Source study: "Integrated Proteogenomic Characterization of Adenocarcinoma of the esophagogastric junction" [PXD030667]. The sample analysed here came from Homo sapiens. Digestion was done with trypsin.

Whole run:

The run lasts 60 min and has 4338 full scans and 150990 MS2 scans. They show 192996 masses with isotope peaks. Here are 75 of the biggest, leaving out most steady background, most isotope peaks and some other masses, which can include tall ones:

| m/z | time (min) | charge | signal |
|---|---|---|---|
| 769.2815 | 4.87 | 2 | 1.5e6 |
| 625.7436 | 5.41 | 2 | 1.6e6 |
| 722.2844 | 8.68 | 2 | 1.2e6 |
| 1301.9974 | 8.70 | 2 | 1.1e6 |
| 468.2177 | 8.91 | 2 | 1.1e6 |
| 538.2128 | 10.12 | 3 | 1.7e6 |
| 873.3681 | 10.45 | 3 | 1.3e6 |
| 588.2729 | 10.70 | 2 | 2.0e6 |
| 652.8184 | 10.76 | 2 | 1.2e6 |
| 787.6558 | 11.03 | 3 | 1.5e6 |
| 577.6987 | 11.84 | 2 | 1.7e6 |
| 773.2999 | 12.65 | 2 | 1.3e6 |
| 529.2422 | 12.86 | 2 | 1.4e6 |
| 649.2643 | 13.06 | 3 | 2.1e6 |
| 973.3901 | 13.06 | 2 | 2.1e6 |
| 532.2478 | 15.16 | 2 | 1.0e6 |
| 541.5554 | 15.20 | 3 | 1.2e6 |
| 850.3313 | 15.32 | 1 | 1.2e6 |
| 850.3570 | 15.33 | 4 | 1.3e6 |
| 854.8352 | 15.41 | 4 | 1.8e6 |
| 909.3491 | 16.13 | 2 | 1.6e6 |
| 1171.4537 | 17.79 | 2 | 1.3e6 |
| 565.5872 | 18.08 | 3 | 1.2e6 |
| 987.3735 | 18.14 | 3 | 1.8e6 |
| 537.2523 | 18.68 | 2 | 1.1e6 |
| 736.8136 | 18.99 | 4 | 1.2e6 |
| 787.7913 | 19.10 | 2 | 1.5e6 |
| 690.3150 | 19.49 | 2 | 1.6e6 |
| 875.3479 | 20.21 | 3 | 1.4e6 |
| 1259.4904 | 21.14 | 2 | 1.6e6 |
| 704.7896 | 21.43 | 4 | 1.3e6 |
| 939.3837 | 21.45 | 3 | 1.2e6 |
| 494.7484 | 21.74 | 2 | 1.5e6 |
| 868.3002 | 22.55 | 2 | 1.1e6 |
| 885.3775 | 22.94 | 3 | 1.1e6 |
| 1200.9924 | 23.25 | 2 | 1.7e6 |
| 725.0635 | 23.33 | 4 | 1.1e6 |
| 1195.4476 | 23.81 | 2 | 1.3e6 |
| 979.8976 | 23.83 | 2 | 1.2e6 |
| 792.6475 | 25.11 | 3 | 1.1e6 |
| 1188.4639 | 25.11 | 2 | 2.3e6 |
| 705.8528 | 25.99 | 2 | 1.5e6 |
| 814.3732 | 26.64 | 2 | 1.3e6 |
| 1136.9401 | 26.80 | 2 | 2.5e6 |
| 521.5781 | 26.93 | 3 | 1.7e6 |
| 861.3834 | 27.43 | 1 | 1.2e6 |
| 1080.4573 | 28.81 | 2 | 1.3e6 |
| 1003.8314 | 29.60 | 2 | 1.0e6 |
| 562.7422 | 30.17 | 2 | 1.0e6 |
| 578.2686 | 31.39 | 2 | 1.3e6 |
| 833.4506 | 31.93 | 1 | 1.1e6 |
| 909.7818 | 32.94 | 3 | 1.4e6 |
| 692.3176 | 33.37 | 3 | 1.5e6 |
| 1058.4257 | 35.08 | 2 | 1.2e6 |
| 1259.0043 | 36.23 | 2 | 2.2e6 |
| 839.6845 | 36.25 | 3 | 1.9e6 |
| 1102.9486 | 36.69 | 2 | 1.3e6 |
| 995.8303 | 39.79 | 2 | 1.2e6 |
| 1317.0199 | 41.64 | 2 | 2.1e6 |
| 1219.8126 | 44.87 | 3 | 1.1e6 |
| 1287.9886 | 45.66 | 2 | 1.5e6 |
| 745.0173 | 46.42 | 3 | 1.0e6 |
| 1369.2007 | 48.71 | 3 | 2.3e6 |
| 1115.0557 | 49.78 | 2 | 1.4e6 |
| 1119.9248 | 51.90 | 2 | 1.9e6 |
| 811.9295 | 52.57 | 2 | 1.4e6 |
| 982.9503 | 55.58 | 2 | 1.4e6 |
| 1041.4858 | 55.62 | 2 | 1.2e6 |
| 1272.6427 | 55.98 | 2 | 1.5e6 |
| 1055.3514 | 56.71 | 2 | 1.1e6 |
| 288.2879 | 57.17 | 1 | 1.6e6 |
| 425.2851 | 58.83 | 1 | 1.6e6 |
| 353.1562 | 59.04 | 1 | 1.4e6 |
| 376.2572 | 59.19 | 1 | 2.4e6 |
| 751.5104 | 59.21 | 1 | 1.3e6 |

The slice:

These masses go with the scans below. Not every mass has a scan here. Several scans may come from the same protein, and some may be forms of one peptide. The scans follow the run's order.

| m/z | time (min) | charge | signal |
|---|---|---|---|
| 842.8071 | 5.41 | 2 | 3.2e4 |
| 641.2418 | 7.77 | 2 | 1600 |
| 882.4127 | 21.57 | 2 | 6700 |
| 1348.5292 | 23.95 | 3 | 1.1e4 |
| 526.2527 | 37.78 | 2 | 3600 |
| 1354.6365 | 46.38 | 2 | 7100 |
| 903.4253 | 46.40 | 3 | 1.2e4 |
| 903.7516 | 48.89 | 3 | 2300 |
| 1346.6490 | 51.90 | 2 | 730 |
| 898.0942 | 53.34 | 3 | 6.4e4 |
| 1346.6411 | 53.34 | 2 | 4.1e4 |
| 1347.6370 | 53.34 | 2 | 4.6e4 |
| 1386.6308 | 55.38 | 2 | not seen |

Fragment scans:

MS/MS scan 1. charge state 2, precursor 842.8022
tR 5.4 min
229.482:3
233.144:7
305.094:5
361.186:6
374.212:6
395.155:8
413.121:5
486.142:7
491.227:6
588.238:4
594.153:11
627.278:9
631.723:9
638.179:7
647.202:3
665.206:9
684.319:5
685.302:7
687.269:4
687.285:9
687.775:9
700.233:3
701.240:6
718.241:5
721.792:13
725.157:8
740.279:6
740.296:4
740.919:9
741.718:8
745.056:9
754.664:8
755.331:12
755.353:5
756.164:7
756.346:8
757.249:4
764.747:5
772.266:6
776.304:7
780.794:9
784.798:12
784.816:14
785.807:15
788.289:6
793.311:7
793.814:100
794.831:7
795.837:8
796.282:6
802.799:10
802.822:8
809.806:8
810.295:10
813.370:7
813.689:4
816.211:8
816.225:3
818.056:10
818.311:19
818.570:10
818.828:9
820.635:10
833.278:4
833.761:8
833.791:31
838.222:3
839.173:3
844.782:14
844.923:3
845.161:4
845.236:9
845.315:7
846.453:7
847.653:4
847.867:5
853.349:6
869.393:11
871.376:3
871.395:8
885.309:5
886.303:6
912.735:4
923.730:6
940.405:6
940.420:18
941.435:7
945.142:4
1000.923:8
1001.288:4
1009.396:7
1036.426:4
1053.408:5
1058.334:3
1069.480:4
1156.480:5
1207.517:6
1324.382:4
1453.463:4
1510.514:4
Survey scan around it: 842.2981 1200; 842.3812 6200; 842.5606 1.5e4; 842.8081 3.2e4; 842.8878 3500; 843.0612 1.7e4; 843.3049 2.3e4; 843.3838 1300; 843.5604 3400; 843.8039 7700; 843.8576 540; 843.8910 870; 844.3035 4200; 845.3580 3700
Peak assignments:
int GC[Carbamidomethyl]S: 305.094
y3: 361.186
y5: 627.278
b7-H3PO4: 647.202
y6: 684.319
y14²⁺: 687.285
b8-H3PO4: 718.241
y15-H3PO4²⁺: 721.792
y7: 755.353
prec-H3PO4²⁺: 793.814
b8: 816.225
prec-H2O²⁺: 833.791
y9: 869.393
y10: 940.420
b11: 1001.288
b12: 1058.334
y11: 1069.480
y12: 1156.480
b15: 1453.463
b16: 1510.514
Best hit: GSS[Phospho]GC[Carbamidomethyl]SEAGGAGHEEGR
Assignment confidence: 90%
Next best: none
From: (E3-independent) E2 ubiquitin-conjugating enzyme (UBE2O, Q9C0C9)

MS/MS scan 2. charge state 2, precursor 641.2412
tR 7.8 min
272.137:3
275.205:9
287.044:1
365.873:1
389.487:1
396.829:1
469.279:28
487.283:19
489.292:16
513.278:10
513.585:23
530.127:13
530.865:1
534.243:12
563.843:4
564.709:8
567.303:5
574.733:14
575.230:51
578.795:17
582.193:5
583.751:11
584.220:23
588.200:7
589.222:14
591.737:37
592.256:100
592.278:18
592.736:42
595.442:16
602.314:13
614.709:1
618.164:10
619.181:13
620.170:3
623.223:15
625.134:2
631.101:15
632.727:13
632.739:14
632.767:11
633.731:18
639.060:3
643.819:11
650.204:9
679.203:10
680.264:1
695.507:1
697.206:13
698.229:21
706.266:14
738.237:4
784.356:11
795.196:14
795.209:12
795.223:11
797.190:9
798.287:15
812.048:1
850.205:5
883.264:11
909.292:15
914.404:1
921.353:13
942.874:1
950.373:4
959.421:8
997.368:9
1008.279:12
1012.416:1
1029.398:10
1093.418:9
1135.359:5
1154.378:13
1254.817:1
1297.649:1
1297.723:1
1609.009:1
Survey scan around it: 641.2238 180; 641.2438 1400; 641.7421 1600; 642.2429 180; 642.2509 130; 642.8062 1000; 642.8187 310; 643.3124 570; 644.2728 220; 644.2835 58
Peak assignments:
y2: 275.205
y4-H2O: 469.279
y4: 487.283
y9-H2O²⁺: 574.733
b5-H3PO4: 582.193
prec-H3PO4²⁺: 592.256
y5: 602.314
prec-NH3²⁺: 632.727
b6-H3PO4: 697.206
b6: 795.196
b8-H3PO4: 909.292
y8: 1029.398
b9: 1135.359
Best hit: DHS[Phospho]MEDPDKK
Assignment confidence: 99%
Next best: none
From: (E3-independent) E2 ubiquitin-conjugating enzyme (UBE2O, Q9C0C9)

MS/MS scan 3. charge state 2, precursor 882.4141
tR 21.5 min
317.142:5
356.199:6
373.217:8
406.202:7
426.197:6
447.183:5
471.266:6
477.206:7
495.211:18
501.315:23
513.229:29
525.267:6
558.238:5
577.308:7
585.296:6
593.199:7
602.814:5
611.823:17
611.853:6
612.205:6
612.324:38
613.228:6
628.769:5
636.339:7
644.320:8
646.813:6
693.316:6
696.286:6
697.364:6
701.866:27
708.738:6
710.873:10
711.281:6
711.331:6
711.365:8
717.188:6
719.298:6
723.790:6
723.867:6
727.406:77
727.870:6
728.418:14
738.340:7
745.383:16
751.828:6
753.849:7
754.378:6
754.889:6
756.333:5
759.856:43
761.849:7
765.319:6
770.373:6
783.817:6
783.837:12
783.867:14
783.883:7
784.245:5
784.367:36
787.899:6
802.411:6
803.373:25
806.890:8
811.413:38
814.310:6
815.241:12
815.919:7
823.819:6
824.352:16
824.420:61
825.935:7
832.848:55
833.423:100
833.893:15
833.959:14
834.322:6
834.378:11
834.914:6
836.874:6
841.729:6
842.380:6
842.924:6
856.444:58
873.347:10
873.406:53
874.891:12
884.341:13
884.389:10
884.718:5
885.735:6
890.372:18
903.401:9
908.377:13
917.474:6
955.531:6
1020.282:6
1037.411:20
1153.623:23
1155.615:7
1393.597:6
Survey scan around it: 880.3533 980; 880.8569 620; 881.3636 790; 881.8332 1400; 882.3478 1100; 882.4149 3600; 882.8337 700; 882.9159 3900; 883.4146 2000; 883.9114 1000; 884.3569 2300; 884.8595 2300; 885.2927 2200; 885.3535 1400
Peak assignments:
y3: 373.217
b5-H2O: 426.197
y4: 501.315
b6-H3PO4: 513.229
y10²⁺: 577.308
b6-H2O: 593.199
y11-H3PO4²⁺: 611.823
y13-H3PO4²⁺: 710.873
y12²⁺: 711.331
y6: 727.406
y14-H3PO4²⁺: 754.378
y13²⁺: 759.856
y14²⁺: 803.373
prec-H3PO4²⁺: 833.423
y7: 856.444
prec-H2O²⁺: 873.406
b9-H2O: 890.372
b9: 908.377
y8: 955.531
b10: 1037.411
y10: 1153.623
Best hit: TGSPTS[Phospho]PTVEPEKPTR
Assignment confidence: 98%
Next best: none
From: (E3-independent) E2 ubiquitin-conjugating enzyme (UBE2O, Q9C0C9)

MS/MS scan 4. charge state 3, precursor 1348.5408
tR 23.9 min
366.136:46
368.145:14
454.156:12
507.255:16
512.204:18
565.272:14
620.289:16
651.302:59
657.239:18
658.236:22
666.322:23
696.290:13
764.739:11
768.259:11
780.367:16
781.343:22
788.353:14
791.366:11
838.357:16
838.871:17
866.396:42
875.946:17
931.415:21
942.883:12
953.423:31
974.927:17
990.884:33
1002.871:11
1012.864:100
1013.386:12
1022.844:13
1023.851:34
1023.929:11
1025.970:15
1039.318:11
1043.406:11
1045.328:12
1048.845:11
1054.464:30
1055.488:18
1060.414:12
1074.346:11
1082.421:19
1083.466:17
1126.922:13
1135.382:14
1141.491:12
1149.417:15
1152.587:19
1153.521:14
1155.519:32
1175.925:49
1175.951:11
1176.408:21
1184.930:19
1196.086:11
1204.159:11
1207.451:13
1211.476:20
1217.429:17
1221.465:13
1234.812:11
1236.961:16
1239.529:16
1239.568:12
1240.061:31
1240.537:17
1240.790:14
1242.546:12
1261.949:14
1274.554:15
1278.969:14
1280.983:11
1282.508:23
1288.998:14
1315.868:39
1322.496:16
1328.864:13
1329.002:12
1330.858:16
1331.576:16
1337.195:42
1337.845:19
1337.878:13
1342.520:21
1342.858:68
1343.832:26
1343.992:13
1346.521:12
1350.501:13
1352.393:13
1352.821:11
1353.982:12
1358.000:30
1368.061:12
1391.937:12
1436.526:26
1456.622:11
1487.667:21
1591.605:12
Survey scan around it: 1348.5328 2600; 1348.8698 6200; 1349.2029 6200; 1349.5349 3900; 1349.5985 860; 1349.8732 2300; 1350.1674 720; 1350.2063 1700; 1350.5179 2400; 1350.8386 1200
Peak assignments:
y5: 507.255
y7: 651.302
b6: 666.322
b7: 781.343
y18²⁺: 838.357
y9: 866.396
y20²⁺: 931.415
y10: 953.423
y21²⁺: 974.927
y11: 1054.464
b10: 1082.421
b21²⁺: 1135.382
y12: 1155.519
b22-H2O²⁺: 1175.925
b22-NH3²⁺: 1176.408
b22²⁺: 1184.930
b11: 1211.476
y26-H3PO4²⁺: 1239.529
y13: 1242.546
b24²⁺: 1278.969
b12: 1282.508
prec-H3PO4³⁺: 1315.868
b25²⁺: 1322.496
prec-H2O³⁺: 1342.520
prec-NH3³⁺: 1342.858
b26²⁺: 1358.000
y29-H3PO4²⁺: 1368.061
b28-NH3²⁺: 1436.526
y16: 1487.667
Best hit: LHSAEQDADDEAADDT[Phospho]DDTSSVTSSASSTTSSQSGSGTSR
Assignment confidence: 25%
Next best: LHSAEQDADDEAADDTDDTS[Phospho]SVTSSASSTTSSQSGSGTSR (prob. 20%); LHSAEQDADDEAADDTDDT[Phospho]SSVTSSASSTTSSQSGSGTSR (prob. 15%); LHSAEQDADDEAADDTDDTSS[Phospho]VTSSASSTTSSQSGSGTSR (prob. 15%); something unlisted (prob. 25%)
The site of the modification is ambiguous.
From: (E3-independent) E2 ubiquitin-conjugating enzyme (UBE2O, Q9C0C9), if the peptide is right

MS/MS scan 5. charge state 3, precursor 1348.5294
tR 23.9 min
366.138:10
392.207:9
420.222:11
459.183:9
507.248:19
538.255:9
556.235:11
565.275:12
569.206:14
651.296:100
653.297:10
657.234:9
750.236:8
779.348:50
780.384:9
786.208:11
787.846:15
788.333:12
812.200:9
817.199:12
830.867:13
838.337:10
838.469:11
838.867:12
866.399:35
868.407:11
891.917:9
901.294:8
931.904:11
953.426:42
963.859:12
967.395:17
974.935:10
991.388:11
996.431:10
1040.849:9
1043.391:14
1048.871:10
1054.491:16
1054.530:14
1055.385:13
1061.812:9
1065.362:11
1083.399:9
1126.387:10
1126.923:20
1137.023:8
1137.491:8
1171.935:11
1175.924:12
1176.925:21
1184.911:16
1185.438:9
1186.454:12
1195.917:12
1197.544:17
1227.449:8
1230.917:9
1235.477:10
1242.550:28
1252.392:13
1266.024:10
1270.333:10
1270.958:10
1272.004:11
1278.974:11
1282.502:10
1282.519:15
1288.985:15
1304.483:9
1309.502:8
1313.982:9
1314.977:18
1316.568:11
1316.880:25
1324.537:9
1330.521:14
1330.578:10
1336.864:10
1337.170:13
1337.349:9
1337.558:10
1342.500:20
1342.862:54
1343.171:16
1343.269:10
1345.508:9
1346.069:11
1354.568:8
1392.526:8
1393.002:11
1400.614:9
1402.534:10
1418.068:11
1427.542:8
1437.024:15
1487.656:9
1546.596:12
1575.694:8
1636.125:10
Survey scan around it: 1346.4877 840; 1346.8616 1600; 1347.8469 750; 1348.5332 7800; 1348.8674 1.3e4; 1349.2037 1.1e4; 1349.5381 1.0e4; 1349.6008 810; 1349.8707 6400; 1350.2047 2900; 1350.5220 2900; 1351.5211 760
Peak assignments:
y4: 420.222
y5: 507.248
b5: 538.255
y7: 651.296
y17-NH3²⁺: 779.348
y17²⁺: 787.846
y9: 866.399
y10: 953.426
b9: 967.395
y21²⁺: 974.935
y11: 1054.491
b21-H2O²⁺: 1126.387
y12-H2O: 1137.491
b22-H2O²⁺: 1175.924
b22²⁺: 1184.911
b23-H3PO4²⁺: 1186.454
b23²⁺: 1235.477
y13: 1242.550
b24²⁺: 1278.974
b12: 1282.519
b25-NH3²⁺: 1313.982
prec-NH3³⁺: 1342.862
b27-H2O²⁺: 1392.526
b27-NH3²⁺: 1393.002
y15: 1400.614
y16: 1487.656
Best hit: LHSAEQDADDEAADDT[Phospho]DDTSSVTSSASSTTSSQSGSGTSR
Assignment confidence: 20%
Next best: LHSAEQDADDEAADDTDDTSS[Phospho]VTSSASSTTSSQSGSGTSR (prob. 20%); LHSAEQDADDEAADDTDDTS[Phospho]SVTSSASSTTSSQSGSGTSR (prob. 20%); LHSAEQDADDEAADDTDDT[Phospho]SSVTSSASSTTSSQSGSGTSR (prob. 15%); something unlisted (prob. 25%)
The site of the modification is ambiguous.
From: (E3-independent) E2 ubiquitin-conjugating enzyme (UBE2O, Q9C0C9), if the peptide is right

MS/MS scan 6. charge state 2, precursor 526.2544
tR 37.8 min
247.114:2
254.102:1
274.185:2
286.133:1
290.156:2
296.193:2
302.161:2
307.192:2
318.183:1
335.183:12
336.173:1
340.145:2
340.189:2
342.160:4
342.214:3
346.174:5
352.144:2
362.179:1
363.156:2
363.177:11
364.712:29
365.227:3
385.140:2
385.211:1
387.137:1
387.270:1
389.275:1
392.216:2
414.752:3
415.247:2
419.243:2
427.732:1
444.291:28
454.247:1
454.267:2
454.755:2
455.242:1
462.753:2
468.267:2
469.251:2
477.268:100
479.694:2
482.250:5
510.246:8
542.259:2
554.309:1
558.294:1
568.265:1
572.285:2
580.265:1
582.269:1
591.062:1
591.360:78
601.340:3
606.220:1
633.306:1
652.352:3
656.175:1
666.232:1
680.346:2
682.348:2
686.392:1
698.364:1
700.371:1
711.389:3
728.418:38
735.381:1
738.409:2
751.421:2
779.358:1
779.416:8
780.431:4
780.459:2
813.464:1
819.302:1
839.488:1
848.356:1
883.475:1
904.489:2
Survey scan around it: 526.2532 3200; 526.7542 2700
Peak assignments:
y2: 274.185
int FGL: 318.183
b4-H3PO4: 363.177
y6²⁺: 364.712
y3: 387.270
y4: 444.291
prec-H3PO4²⁺: 477.268
b5-H3PO4: 510.246
y5: 591.360
b7-H3PO4: 680.346
y6-NH3: 711.389
y6: 728.418
b8-H3PO4: 779.416
Best hit: GS[Phospho]VHFGLVR
Assignment confidence: 99%
Next best: none
From: (E3-independent) E2 ubiquitin-conjugating enzyme (UBE2O, Q9C0C9)

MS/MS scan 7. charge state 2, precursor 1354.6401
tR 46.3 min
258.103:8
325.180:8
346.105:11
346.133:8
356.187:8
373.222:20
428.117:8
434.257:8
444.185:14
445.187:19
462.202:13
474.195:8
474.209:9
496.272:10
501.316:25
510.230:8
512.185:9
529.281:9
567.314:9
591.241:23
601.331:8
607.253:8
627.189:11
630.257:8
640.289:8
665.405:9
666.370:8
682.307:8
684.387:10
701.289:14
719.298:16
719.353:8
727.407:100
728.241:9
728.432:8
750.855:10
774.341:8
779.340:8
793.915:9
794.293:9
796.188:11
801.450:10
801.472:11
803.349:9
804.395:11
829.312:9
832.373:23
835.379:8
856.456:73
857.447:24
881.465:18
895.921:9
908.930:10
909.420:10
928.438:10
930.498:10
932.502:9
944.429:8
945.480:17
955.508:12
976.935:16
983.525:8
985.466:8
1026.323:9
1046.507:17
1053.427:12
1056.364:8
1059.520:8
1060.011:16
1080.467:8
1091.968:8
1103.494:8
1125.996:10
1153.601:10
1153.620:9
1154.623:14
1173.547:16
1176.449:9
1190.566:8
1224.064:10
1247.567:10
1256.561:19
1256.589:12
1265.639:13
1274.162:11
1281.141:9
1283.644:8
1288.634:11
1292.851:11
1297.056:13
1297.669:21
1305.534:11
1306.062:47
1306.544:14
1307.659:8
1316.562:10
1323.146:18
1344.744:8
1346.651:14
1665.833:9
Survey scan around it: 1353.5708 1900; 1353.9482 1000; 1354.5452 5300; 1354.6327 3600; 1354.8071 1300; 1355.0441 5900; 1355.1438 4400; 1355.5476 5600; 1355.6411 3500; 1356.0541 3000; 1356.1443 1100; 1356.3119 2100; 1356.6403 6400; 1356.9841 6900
Against scan 3, the neutral mass is about 944.45 Da heavier. Shared peaks include scan 3's y3, y4, y6, y7 and y10.
Peak assignments:
b3-NH3: 346.105
y3-NH3: 356.187
y3: 373.222
b4-H2O: 444.185
b4: 462.202
y4: 501.316
b5: 591.241
b6-H2O: 701.289
b6: 719.298
y6: 727.407
y13-H2O²⁺: 750.855
b7: 832.373
y7: 856.456
b8-CH4SO: 881.465
b8-NH3: 928.438
b8: 945.480
y8: 955.508
b9: 1046.507
y19²⁺: 1059.520
y10: 1153.620
b11-NH3: 1173.547
b11: 1190.566
y23-H2O²⁺: 1288.634
y16-H3PO4: 1665.833
Best hit: NM[Oxidation]TVEQLLTGSPTS[Phospho]PTVEPEKPTR
Assignment confidence: 75%
Next best: NM[Oxidation]TVEQLLTGSPT[Phospho]SPTVEPEKPTR (prob. 20%)
The site of the modification is ambiguous.
From: (E3-independent) E2 ubiquitin-conjugating enzyme (UBE2O, Q9C0C9)

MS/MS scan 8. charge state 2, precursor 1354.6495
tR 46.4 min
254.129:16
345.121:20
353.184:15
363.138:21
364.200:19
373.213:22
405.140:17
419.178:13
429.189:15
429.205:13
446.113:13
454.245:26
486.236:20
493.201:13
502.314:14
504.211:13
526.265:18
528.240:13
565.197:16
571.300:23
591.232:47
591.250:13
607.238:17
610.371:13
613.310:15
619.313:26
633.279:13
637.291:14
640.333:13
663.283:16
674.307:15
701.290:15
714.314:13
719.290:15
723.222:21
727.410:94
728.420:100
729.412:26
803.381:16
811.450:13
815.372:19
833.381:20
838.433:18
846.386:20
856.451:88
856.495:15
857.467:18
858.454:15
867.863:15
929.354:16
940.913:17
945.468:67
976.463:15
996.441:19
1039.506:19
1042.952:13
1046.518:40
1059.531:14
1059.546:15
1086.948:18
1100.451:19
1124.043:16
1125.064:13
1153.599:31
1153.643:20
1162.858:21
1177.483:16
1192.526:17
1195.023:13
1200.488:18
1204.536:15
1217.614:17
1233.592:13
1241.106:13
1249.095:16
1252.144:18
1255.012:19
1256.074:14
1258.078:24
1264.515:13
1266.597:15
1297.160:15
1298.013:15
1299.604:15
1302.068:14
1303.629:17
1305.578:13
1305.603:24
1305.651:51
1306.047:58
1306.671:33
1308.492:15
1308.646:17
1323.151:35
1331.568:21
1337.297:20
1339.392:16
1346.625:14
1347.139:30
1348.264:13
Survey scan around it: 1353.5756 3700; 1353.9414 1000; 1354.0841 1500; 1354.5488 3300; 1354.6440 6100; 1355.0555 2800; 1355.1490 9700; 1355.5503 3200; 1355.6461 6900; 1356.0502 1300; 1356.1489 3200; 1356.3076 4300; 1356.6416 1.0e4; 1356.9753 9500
Peak assignments:
b3-H2O: 345.121
b3: 363.138
y3: 373.213
b5: 591.250
b6-H2O: 701.290
b6: 719.290
y6: 727.410
y14²⁺: 803.381
b7-NH3: 815.372
y7-H2O: 838.433
y7: 856.451
b8: 945.468
b9: 1046.518
y19²⁺: 1059.531
y20²⁺: 1124.043
y10: 1153.643
prec-H3PO4²⁺: 1305.651
Best hit: NM[Oxidation]TVEQLLTGSPTS[Phospho]PTVEPEKPTR
Assignment confidence: 35%
Next best: NM[Oxidation]TVEQLLTGSPTSPT[Phospho]VEPEKPTR (prob. 35%); NM[Oxidation]TVEQLLTGS[Phospho]PTSPTVEPEKPTR (prob. 10%); NM[Oxidation]TVEQLLTGSPT[Phospho]SPTVEPEKPTR (prob. 5%)
The site of the modification is ambiguous.
From: (E3-independent) E2 ubiquitin-conjugating enzyme (UBE2O, Q9C0C9)

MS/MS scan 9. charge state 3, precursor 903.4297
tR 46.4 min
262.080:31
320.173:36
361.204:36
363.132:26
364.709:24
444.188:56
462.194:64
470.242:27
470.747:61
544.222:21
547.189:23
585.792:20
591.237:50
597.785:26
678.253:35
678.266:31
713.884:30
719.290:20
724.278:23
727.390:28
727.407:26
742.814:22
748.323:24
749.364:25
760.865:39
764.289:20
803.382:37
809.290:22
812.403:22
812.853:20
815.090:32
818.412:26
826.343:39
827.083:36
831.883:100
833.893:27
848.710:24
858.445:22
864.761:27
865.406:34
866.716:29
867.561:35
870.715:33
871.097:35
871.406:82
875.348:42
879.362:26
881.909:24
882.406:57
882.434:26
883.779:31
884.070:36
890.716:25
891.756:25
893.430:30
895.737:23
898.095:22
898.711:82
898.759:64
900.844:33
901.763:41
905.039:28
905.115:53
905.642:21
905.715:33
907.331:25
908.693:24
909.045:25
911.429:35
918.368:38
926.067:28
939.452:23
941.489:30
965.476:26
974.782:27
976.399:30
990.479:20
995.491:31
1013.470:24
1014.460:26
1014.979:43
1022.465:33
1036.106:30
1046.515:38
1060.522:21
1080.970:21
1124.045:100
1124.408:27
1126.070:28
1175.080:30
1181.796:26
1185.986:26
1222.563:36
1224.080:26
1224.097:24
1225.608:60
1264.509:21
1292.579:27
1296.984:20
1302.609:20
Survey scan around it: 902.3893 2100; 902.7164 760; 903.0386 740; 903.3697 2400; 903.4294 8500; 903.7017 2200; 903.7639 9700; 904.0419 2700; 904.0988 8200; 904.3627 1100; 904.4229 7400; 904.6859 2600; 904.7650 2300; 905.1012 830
Peak assignments:
b2: 262.080
b3: 363.132
b4-H2O: 444.188
b4: 462.194
b5: 591.237
b6: 719.290
y6: 727.407
y14²⁺: 803.382
y15²⁺: 831.883
y23³⁺: 865.406
y16²⁺: 882.406
y18²⁺: 995.491
b9: 1046.515
y20²⁺: 1124.045
y22²⁺: 1224.097
y11-H2O: 1302.609
Best hit: NM[Oxidation]TVEQLLTGSPTS[Phospho]PTVEPEKPTR
Assignment confidence: 45%
Next best: NM[Oxidation]TVEQLLTGSPTSPT[Phospho]VEPEKPTR (prob. 20%); NM[Oxidation]TVEQLLTGS[Phospho]PTSPTVEPEKPTR (prob. 15%); NM[Oxidation]TVEQLLTGSPT[Phospho]SPTVEPEKPTR (prob. 5%)
The site of the modification is ambiguous.
From: (E3-independent) E2 ubiquitin-conjugating enzyme (UBE2O, Q9C0C9)

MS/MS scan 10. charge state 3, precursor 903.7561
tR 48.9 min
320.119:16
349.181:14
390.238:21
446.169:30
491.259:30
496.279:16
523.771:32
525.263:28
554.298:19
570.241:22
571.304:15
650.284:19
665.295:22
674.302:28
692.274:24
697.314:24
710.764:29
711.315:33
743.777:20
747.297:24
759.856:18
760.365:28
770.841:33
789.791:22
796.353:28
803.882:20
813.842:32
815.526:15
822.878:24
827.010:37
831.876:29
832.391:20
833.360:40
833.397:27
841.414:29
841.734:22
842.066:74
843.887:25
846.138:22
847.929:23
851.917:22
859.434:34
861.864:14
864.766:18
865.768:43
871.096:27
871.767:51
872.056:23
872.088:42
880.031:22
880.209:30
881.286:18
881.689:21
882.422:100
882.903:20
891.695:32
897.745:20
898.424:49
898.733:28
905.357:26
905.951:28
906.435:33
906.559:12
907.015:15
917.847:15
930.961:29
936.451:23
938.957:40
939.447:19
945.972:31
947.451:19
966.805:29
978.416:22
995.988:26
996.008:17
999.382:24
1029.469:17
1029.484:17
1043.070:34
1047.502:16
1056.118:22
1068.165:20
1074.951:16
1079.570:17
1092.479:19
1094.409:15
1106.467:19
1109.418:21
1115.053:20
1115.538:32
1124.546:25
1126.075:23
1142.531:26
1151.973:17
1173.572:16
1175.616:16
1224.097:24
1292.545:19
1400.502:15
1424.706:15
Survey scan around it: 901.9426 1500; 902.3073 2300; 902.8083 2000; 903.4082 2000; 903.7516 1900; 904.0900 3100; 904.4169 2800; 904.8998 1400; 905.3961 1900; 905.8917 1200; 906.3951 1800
Peak assignments: no ion series assigned
Best hit: none found

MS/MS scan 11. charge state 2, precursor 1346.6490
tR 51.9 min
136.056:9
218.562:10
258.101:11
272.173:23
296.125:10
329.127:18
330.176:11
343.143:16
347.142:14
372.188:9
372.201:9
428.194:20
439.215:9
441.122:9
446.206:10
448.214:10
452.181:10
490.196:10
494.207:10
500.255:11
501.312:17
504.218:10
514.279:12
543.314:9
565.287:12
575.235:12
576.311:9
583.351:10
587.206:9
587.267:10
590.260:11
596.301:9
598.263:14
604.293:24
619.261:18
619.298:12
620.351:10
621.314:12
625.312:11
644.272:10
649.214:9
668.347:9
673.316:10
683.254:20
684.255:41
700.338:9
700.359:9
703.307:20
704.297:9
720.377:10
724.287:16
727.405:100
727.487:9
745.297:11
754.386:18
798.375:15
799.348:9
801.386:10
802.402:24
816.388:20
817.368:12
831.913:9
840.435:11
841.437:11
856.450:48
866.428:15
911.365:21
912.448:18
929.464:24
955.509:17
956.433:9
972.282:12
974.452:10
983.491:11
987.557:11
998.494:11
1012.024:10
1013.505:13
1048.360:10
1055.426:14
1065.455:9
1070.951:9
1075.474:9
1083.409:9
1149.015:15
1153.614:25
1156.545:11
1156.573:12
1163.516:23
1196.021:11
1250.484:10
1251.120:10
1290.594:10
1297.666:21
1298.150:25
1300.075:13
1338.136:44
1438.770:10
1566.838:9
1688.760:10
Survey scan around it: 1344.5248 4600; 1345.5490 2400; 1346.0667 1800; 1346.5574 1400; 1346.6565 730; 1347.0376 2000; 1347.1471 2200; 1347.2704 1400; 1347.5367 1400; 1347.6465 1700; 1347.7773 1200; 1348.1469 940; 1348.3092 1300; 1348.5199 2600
Compared with scan 3, the neutral mass is about 928.47 Da heavier. Recurring here: that scan's y4, y6, y7, y8 and y10.
Peak assignments:
b3-H2O: 329.127
b3: 347.142
b4-H2O: 428.194
b4: 446.206
y4: 501.312
b6: 703.307
y6: 727.405
y14-H3PO4²⁺: 754.386
b7-H2O: 798.375
b7: 816.388
y7: 856.450
b8-NH3: 912.448
b8: 929.464
y8: 955.509
b9-NH3: 1013.505
y10: 1153.614
b11-H3PO4: 1156.573
prec-H3PO4²⁺: 1297.666
prec-NH3²⁺: 1338.136
y13: 1438.770
Best hit: NMTVEQLLTGS[Phospho]PTSPTVEPEKPTR
Assignment confidence: 60%
Next best: NMTVEQLLTGSPTS[Phospho]PTVEPEKPTR (prob. 30%)
The site of the modification is ambiguous.
From: (E3-independent) E2 ubiquitin-conjugating enzyme (UBE2O, Q9C0C9)

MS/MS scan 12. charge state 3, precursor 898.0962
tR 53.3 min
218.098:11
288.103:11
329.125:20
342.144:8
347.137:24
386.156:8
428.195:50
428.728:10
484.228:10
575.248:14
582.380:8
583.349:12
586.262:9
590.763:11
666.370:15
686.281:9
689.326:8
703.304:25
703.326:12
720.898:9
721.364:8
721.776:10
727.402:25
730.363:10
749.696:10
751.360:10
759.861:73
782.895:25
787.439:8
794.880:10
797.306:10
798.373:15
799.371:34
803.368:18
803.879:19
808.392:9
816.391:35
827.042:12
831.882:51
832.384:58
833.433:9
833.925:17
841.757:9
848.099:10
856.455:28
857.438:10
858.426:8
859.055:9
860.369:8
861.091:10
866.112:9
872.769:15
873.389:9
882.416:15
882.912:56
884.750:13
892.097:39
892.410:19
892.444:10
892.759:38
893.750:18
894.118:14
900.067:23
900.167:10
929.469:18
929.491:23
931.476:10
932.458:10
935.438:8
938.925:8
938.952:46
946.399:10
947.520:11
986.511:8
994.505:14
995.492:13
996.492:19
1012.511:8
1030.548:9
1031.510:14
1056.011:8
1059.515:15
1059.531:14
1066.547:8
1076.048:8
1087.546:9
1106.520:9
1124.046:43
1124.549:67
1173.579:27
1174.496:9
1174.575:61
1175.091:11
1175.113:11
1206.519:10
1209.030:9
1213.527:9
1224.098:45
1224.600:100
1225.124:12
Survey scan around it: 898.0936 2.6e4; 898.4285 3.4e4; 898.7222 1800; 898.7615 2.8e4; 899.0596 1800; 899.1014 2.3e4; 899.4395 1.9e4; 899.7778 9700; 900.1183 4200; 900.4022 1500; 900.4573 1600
Relative to scan 3, this peptide measures about 928.45 Da heavier. The peaks in common include that scan's y6, y7, y13²⁺ and y14²⁺.
Peak assignments:
a2: 218.098
b3-H2O: 329.125
b3: 347.137
b4-H2O: 428.195
y7²⁺: 428.728
b5: 575.248
b6-NH3: 686.281
b6: 703.304
y6: 727.402
y13²⁺: 759.861
y15-H3PO4²⁺: 782.895
b7-H2O: 798.373
b7-NH3: 799.371
y14²⁺: 803.368
b7: 816.391
y15²⁺: 831.882
y15²⁺ iso1: 832.384
y16-H3PO4²⁺: 833.433
y7: 856.455
y16²⁺: 882.416
prec-H2O³⁺: 892.097
prec-NH3³⁺: 892.410
b8: 929.469
y17²⁺: 938.952
y18²⁺: 995.492
b9-H2O: 1012.511
y19²⁺: 1059.531
b10: 1087.546
y20²⁺: 1124.046
y20²⁺ iso1: 1124.549
y21²⁺: 1173.579
b11: 1174.575
y22-H3PO4²⁺: 1175.113
y22²⁺: 1224.098
y22²⁺ iso1: 1224.600
Best hit: NMTVEQLLTGSPTS[Phospho]PTVEPEKPTR
Assignment confidence: 70%
Next best: NMTVEQLLTGSPTSPT[Phospho]VEPEKPTR (prob. 15%); NMTVEQLLTGSPT[Phospho]SPTVEPEKPTR (prob. 10%)
The site of the modification is ambiguous.
From: (E3-independent) E2 ubiquitin-conjugating enzyme (UBE2O, Q9C0C9)

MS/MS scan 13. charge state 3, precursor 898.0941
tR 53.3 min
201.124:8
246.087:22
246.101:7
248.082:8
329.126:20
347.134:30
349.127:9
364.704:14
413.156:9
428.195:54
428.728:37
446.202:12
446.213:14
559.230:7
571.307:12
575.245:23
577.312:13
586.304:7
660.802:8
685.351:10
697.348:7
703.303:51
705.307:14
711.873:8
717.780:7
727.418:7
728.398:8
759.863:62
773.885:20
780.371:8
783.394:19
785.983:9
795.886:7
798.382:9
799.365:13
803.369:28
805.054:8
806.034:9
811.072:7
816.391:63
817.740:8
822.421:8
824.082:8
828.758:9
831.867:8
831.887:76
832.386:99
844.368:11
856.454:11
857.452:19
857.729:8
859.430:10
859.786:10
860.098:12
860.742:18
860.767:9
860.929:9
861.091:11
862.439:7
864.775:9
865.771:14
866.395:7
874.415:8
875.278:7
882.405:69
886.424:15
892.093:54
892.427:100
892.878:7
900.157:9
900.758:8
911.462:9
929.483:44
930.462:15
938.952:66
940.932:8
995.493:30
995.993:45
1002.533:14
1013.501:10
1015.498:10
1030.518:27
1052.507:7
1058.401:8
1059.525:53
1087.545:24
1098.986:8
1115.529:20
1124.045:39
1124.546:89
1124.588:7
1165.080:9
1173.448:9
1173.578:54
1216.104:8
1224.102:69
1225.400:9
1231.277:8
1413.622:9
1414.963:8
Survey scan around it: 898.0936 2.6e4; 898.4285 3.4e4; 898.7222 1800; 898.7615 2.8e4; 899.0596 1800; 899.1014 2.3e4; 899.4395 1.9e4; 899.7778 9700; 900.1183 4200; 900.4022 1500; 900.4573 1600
Relative to scan 3, the neutral mass is about 928.45 Da heavier. Recurring here: that scan's y6, y7, y10²⁺, y13²⁺ and y14²⁺.
Peak assignments:
int TV: 201.124
b2: 246.087
b3-H2O: 329.126
b3: 347.134
b4-H2O: 428.195
y7²⁺: 428.728
b4: 446.202
b5: 575.245
y10²⁺: 577.312
y11²⁺: 660.802
b6: 703.303
y6: 727.418
y13²⁺: 759.863
b7-H2O: 798.382
b7-NH3: 799.365
y14²⁺: 803.369
b7: 816.391
y15²⁺: 831.887
y15²⁺ iso1: 832.386
y7: 856.454
y16²⁺: 882.405
prec-H2O³⁺: 892.093
prec-NH3³⁺: 892.427
b8-H2O: 911.462
b8: 929.483
y17²⁺: 938.952
y18²⁺: 995.493
y18²⁺ iso1: 995.993
b9-NH3: 1013.501
b9: 1030.518
y19²⁺: 1059.525
b10: 1087.545
y20-NH3²⁺: 1115.529
y20²⁺: 1124.045
y20²⁺ iso1: 1124.546
y21-H3PO4²⁺: 1124.588
y21-NH3²⁺: 1165.080
y21²⁺: 1173.578
y22²⁺: 1224.102
Best hit: NMTVEQLLTGSPTS[Phospho]PTVEPEKPTR
Assignment confidence: 85%
Next best: NMTVEQLLTGSPT[Phospho]SPTVEPEKPTR (prob. 10%)
The site of the modification is ambiguous.
From: (E3-independent) E2 ubiquitin-conjugating enzyme (UBE2O, Q9C0C9)

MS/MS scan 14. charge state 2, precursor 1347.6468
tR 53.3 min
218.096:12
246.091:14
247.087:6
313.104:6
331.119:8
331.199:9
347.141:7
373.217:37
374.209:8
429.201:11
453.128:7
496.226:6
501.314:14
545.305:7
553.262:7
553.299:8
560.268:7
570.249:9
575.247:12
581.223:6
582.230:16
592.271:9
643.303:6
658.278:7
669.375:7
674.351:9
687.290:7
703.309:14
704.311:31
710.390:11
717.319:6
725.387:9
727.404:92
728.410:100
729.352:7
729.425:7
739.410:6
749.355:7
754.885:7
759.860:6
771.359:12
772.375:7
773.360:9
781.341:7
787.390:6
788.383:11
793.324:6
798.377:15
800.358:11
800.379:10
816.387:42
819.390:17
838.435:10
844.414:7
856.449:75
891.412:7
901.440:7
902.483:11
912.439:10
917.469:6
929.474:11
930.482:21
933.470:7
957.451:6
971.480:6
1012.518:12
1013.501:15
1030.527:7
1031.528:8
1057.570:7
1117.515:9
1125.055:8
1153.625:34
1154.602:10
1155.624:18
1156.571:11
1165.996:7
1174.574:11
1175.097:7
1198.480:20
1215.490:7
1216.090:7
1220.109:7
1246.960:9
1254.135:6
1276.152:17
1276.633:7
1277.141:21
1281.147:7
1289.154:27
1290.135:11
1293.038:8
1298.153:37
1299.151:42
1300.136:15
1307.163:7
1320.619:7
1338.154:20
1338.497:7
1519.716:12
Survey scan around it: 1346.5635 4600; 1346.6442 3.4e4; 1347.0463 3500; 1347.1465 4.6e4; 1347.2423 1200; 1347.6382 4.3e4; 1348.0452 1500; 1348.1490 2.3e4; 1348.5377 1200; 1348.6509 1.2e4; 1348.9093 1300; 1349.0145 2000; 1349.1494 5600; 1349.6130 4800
Peak assignments:
a2: 218.096
b2: 246.091
b3: 347.141
y3: 373.217
y4: 501.314
int PEKPT: 553.299
b5: 575.247
b6: 703.309
b6 iso1: 704.311
y6-NH3: 710.390
y6: 727.404
y6 iso1: 728.410
y13²⁺: 759.860
b7-H2O: 798.377
b7: 816.387
y7-H2O: 838.435
y7: 856.449
b8-NH3: 912.439
b8: 929.474
b8 iso1: 930.482
b9-H2O: 1012.518
b9-NH3: 1013.501
b9: 1030.527
b9 iso1: 1031.528
y10: 1153.625
b11-H2O: 1156.571
b11: 1174.574
y22-H3PO4²⁺: 1175.097
y11: 1320.619
prec-NH3²⁺: 1338.154
Best hit: NMTVEQLLTGSPTS[Phospho]PTVEPEKPTR picked at isotope +2
Assignment confidence: 95%
Next best: none
From: (E3-independent) E2 ubiquitin-conjugating enzyme (UBE2O, Q9C0C9)

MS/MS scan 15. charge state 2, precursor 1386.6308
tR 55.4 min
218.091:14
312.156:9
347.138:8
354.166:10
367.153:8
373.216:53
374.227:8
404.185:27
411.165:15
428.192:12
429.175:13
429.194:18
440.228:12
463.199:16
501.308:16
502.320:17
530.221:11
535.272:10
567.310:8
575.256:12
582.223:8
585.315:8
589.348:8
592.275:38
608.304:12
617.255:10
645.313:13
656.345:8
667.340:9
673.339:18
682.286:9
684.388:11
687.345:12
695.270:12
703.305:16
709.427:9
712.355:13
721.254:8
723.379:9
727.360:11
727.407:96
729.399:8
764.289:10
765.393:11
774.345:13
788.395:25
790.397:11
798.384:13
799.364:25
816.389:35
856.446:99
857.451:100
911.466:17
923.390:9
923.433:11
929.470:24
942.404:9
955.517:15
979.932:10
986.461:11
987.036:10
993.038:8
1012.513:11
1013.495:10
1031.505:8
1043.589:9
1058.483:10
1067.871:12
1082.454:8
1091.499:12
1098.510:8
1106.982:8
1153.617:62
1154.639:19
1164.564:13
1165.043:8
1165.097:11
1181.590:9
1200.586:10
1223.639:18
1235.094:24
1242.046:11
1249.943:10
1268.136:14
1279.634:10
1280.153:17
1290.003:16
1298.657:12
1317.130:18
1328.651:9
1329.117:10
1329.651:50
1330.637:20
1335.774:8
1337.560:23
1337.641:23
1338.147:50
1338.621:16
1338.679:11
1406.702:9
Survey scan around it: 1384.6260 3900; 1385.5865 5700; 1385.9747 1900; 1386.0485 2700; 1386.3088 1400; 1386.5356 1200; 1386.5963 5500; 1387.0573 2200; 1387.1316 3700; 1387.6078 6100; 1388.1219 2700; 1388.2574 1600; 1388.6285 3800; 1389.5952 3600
Peak assignments:
b3: 347.138
y3: 373.216
b4-H2O: 428.192
b4-NH3: 429.175
y4: 501.308
b6: 703.305
y6: 727.407
a7: 788.395
b7-H2O: 798.384
b7-NH3: 799.364
b7: 816.389
y7: 856.446
y7 iso1: 857.451
b8-H2O: 911.466
b8: 929.470
y8: 955.517
b9-H2O: 1012.513
b9-NH3: 1013.495
y10: 1153.617
y21-H3PO4²⁺: 1164.564
prec-H3PO4²⁺: 1337.641
prec-H3PO4²⁺ iso1: 1338.147
Best hit: NMTVEQLLTGS[Phospho]PTS[Phospho]PTVEPEKPTR
Assignment confidence: 45%
Next best: NMTVEQLLTGSPT[Phospho]S[Phospho]PTVEPEKPTR (prob. 35%); something unlisted (prob. 20%)
The site of the modification is ambiguous.
From: (E3-independent) E2 ubiquitin-conjugating enzyme (UBE2O, Q9C0C9), if the peptide is right

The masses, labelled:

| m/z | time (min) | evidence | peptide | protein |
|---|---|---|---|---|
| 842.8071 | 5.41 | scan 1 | GSS[Phospho]GC[Carbamidomethyl]SEAGGAGHEEGR | UBE2O |
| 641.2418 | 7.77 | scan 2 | DHS[Phospho]MEDPDKK | UBE2O |
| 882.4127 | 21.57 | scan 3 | TGSPTS[Phospho]PTVEPEKPTR | UBE2O |
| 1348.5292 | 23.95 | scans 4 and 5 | LHSAEQDADDEAADDT[Phospho]DDTSSVTSSASSTTSSQSGSGTSR (only a guess) | UBE2O, if the peptide is right |
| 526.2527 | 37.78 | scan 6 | GS[Phospho]VHFGLVR | UBE2O |
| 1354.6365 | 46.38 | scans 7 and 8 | NM[Oxidation]TVEQLLTGSPTS[Phospho]PTVEPEKPTR (site uncertain) | UBE2O |
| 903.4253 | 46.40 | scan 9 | NM[Oxidation]TVEQLLTGSPTS[Phospho]PTVEPEKPTR (site uncertain) | UBE2O |
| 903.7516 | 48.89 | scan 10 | no label | - |
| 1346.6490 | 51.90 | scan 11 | NMTVEQLLTGS[Phospho]PTSPTVEPEKPTR (site uncertain) | UBE2O |
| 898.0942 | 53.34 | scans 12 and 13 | NMTVEQLLTGSPTS[Phospho]PTVEPEKPTR (site uncertain) | UBE2O |
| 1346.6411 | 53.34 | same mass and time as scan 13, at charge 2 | NMTVEQLLTGSPTS[Phospho]PTVEPEKPTR (site uncertain) | UBE2O |
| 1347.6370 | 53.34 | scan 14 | NMTVEQLLTGSPTS[Phospho]PTVEPEKPTR picked at isotope +2 | UBE2O |
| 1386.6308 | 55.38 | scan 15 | NMTVEQLLTGS[Phospho]PTS[Phospho]PTVEPEKPTR (only a guess) | UBE2O, if the peptide is right |

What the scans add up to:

- Scans 1, 2, 3, 6, 7, 8, 9, 11, 12, 13 and 14: 5 peptides of (E3-independent) E2 ubiquitin-conjugating enzyme (UBE2O, Q9C0C9). These scans cover residues 72-80, 97-113, 409-418 and 826-849 of its 1292 residues. Scans 4, 5 and 15 may belong here too.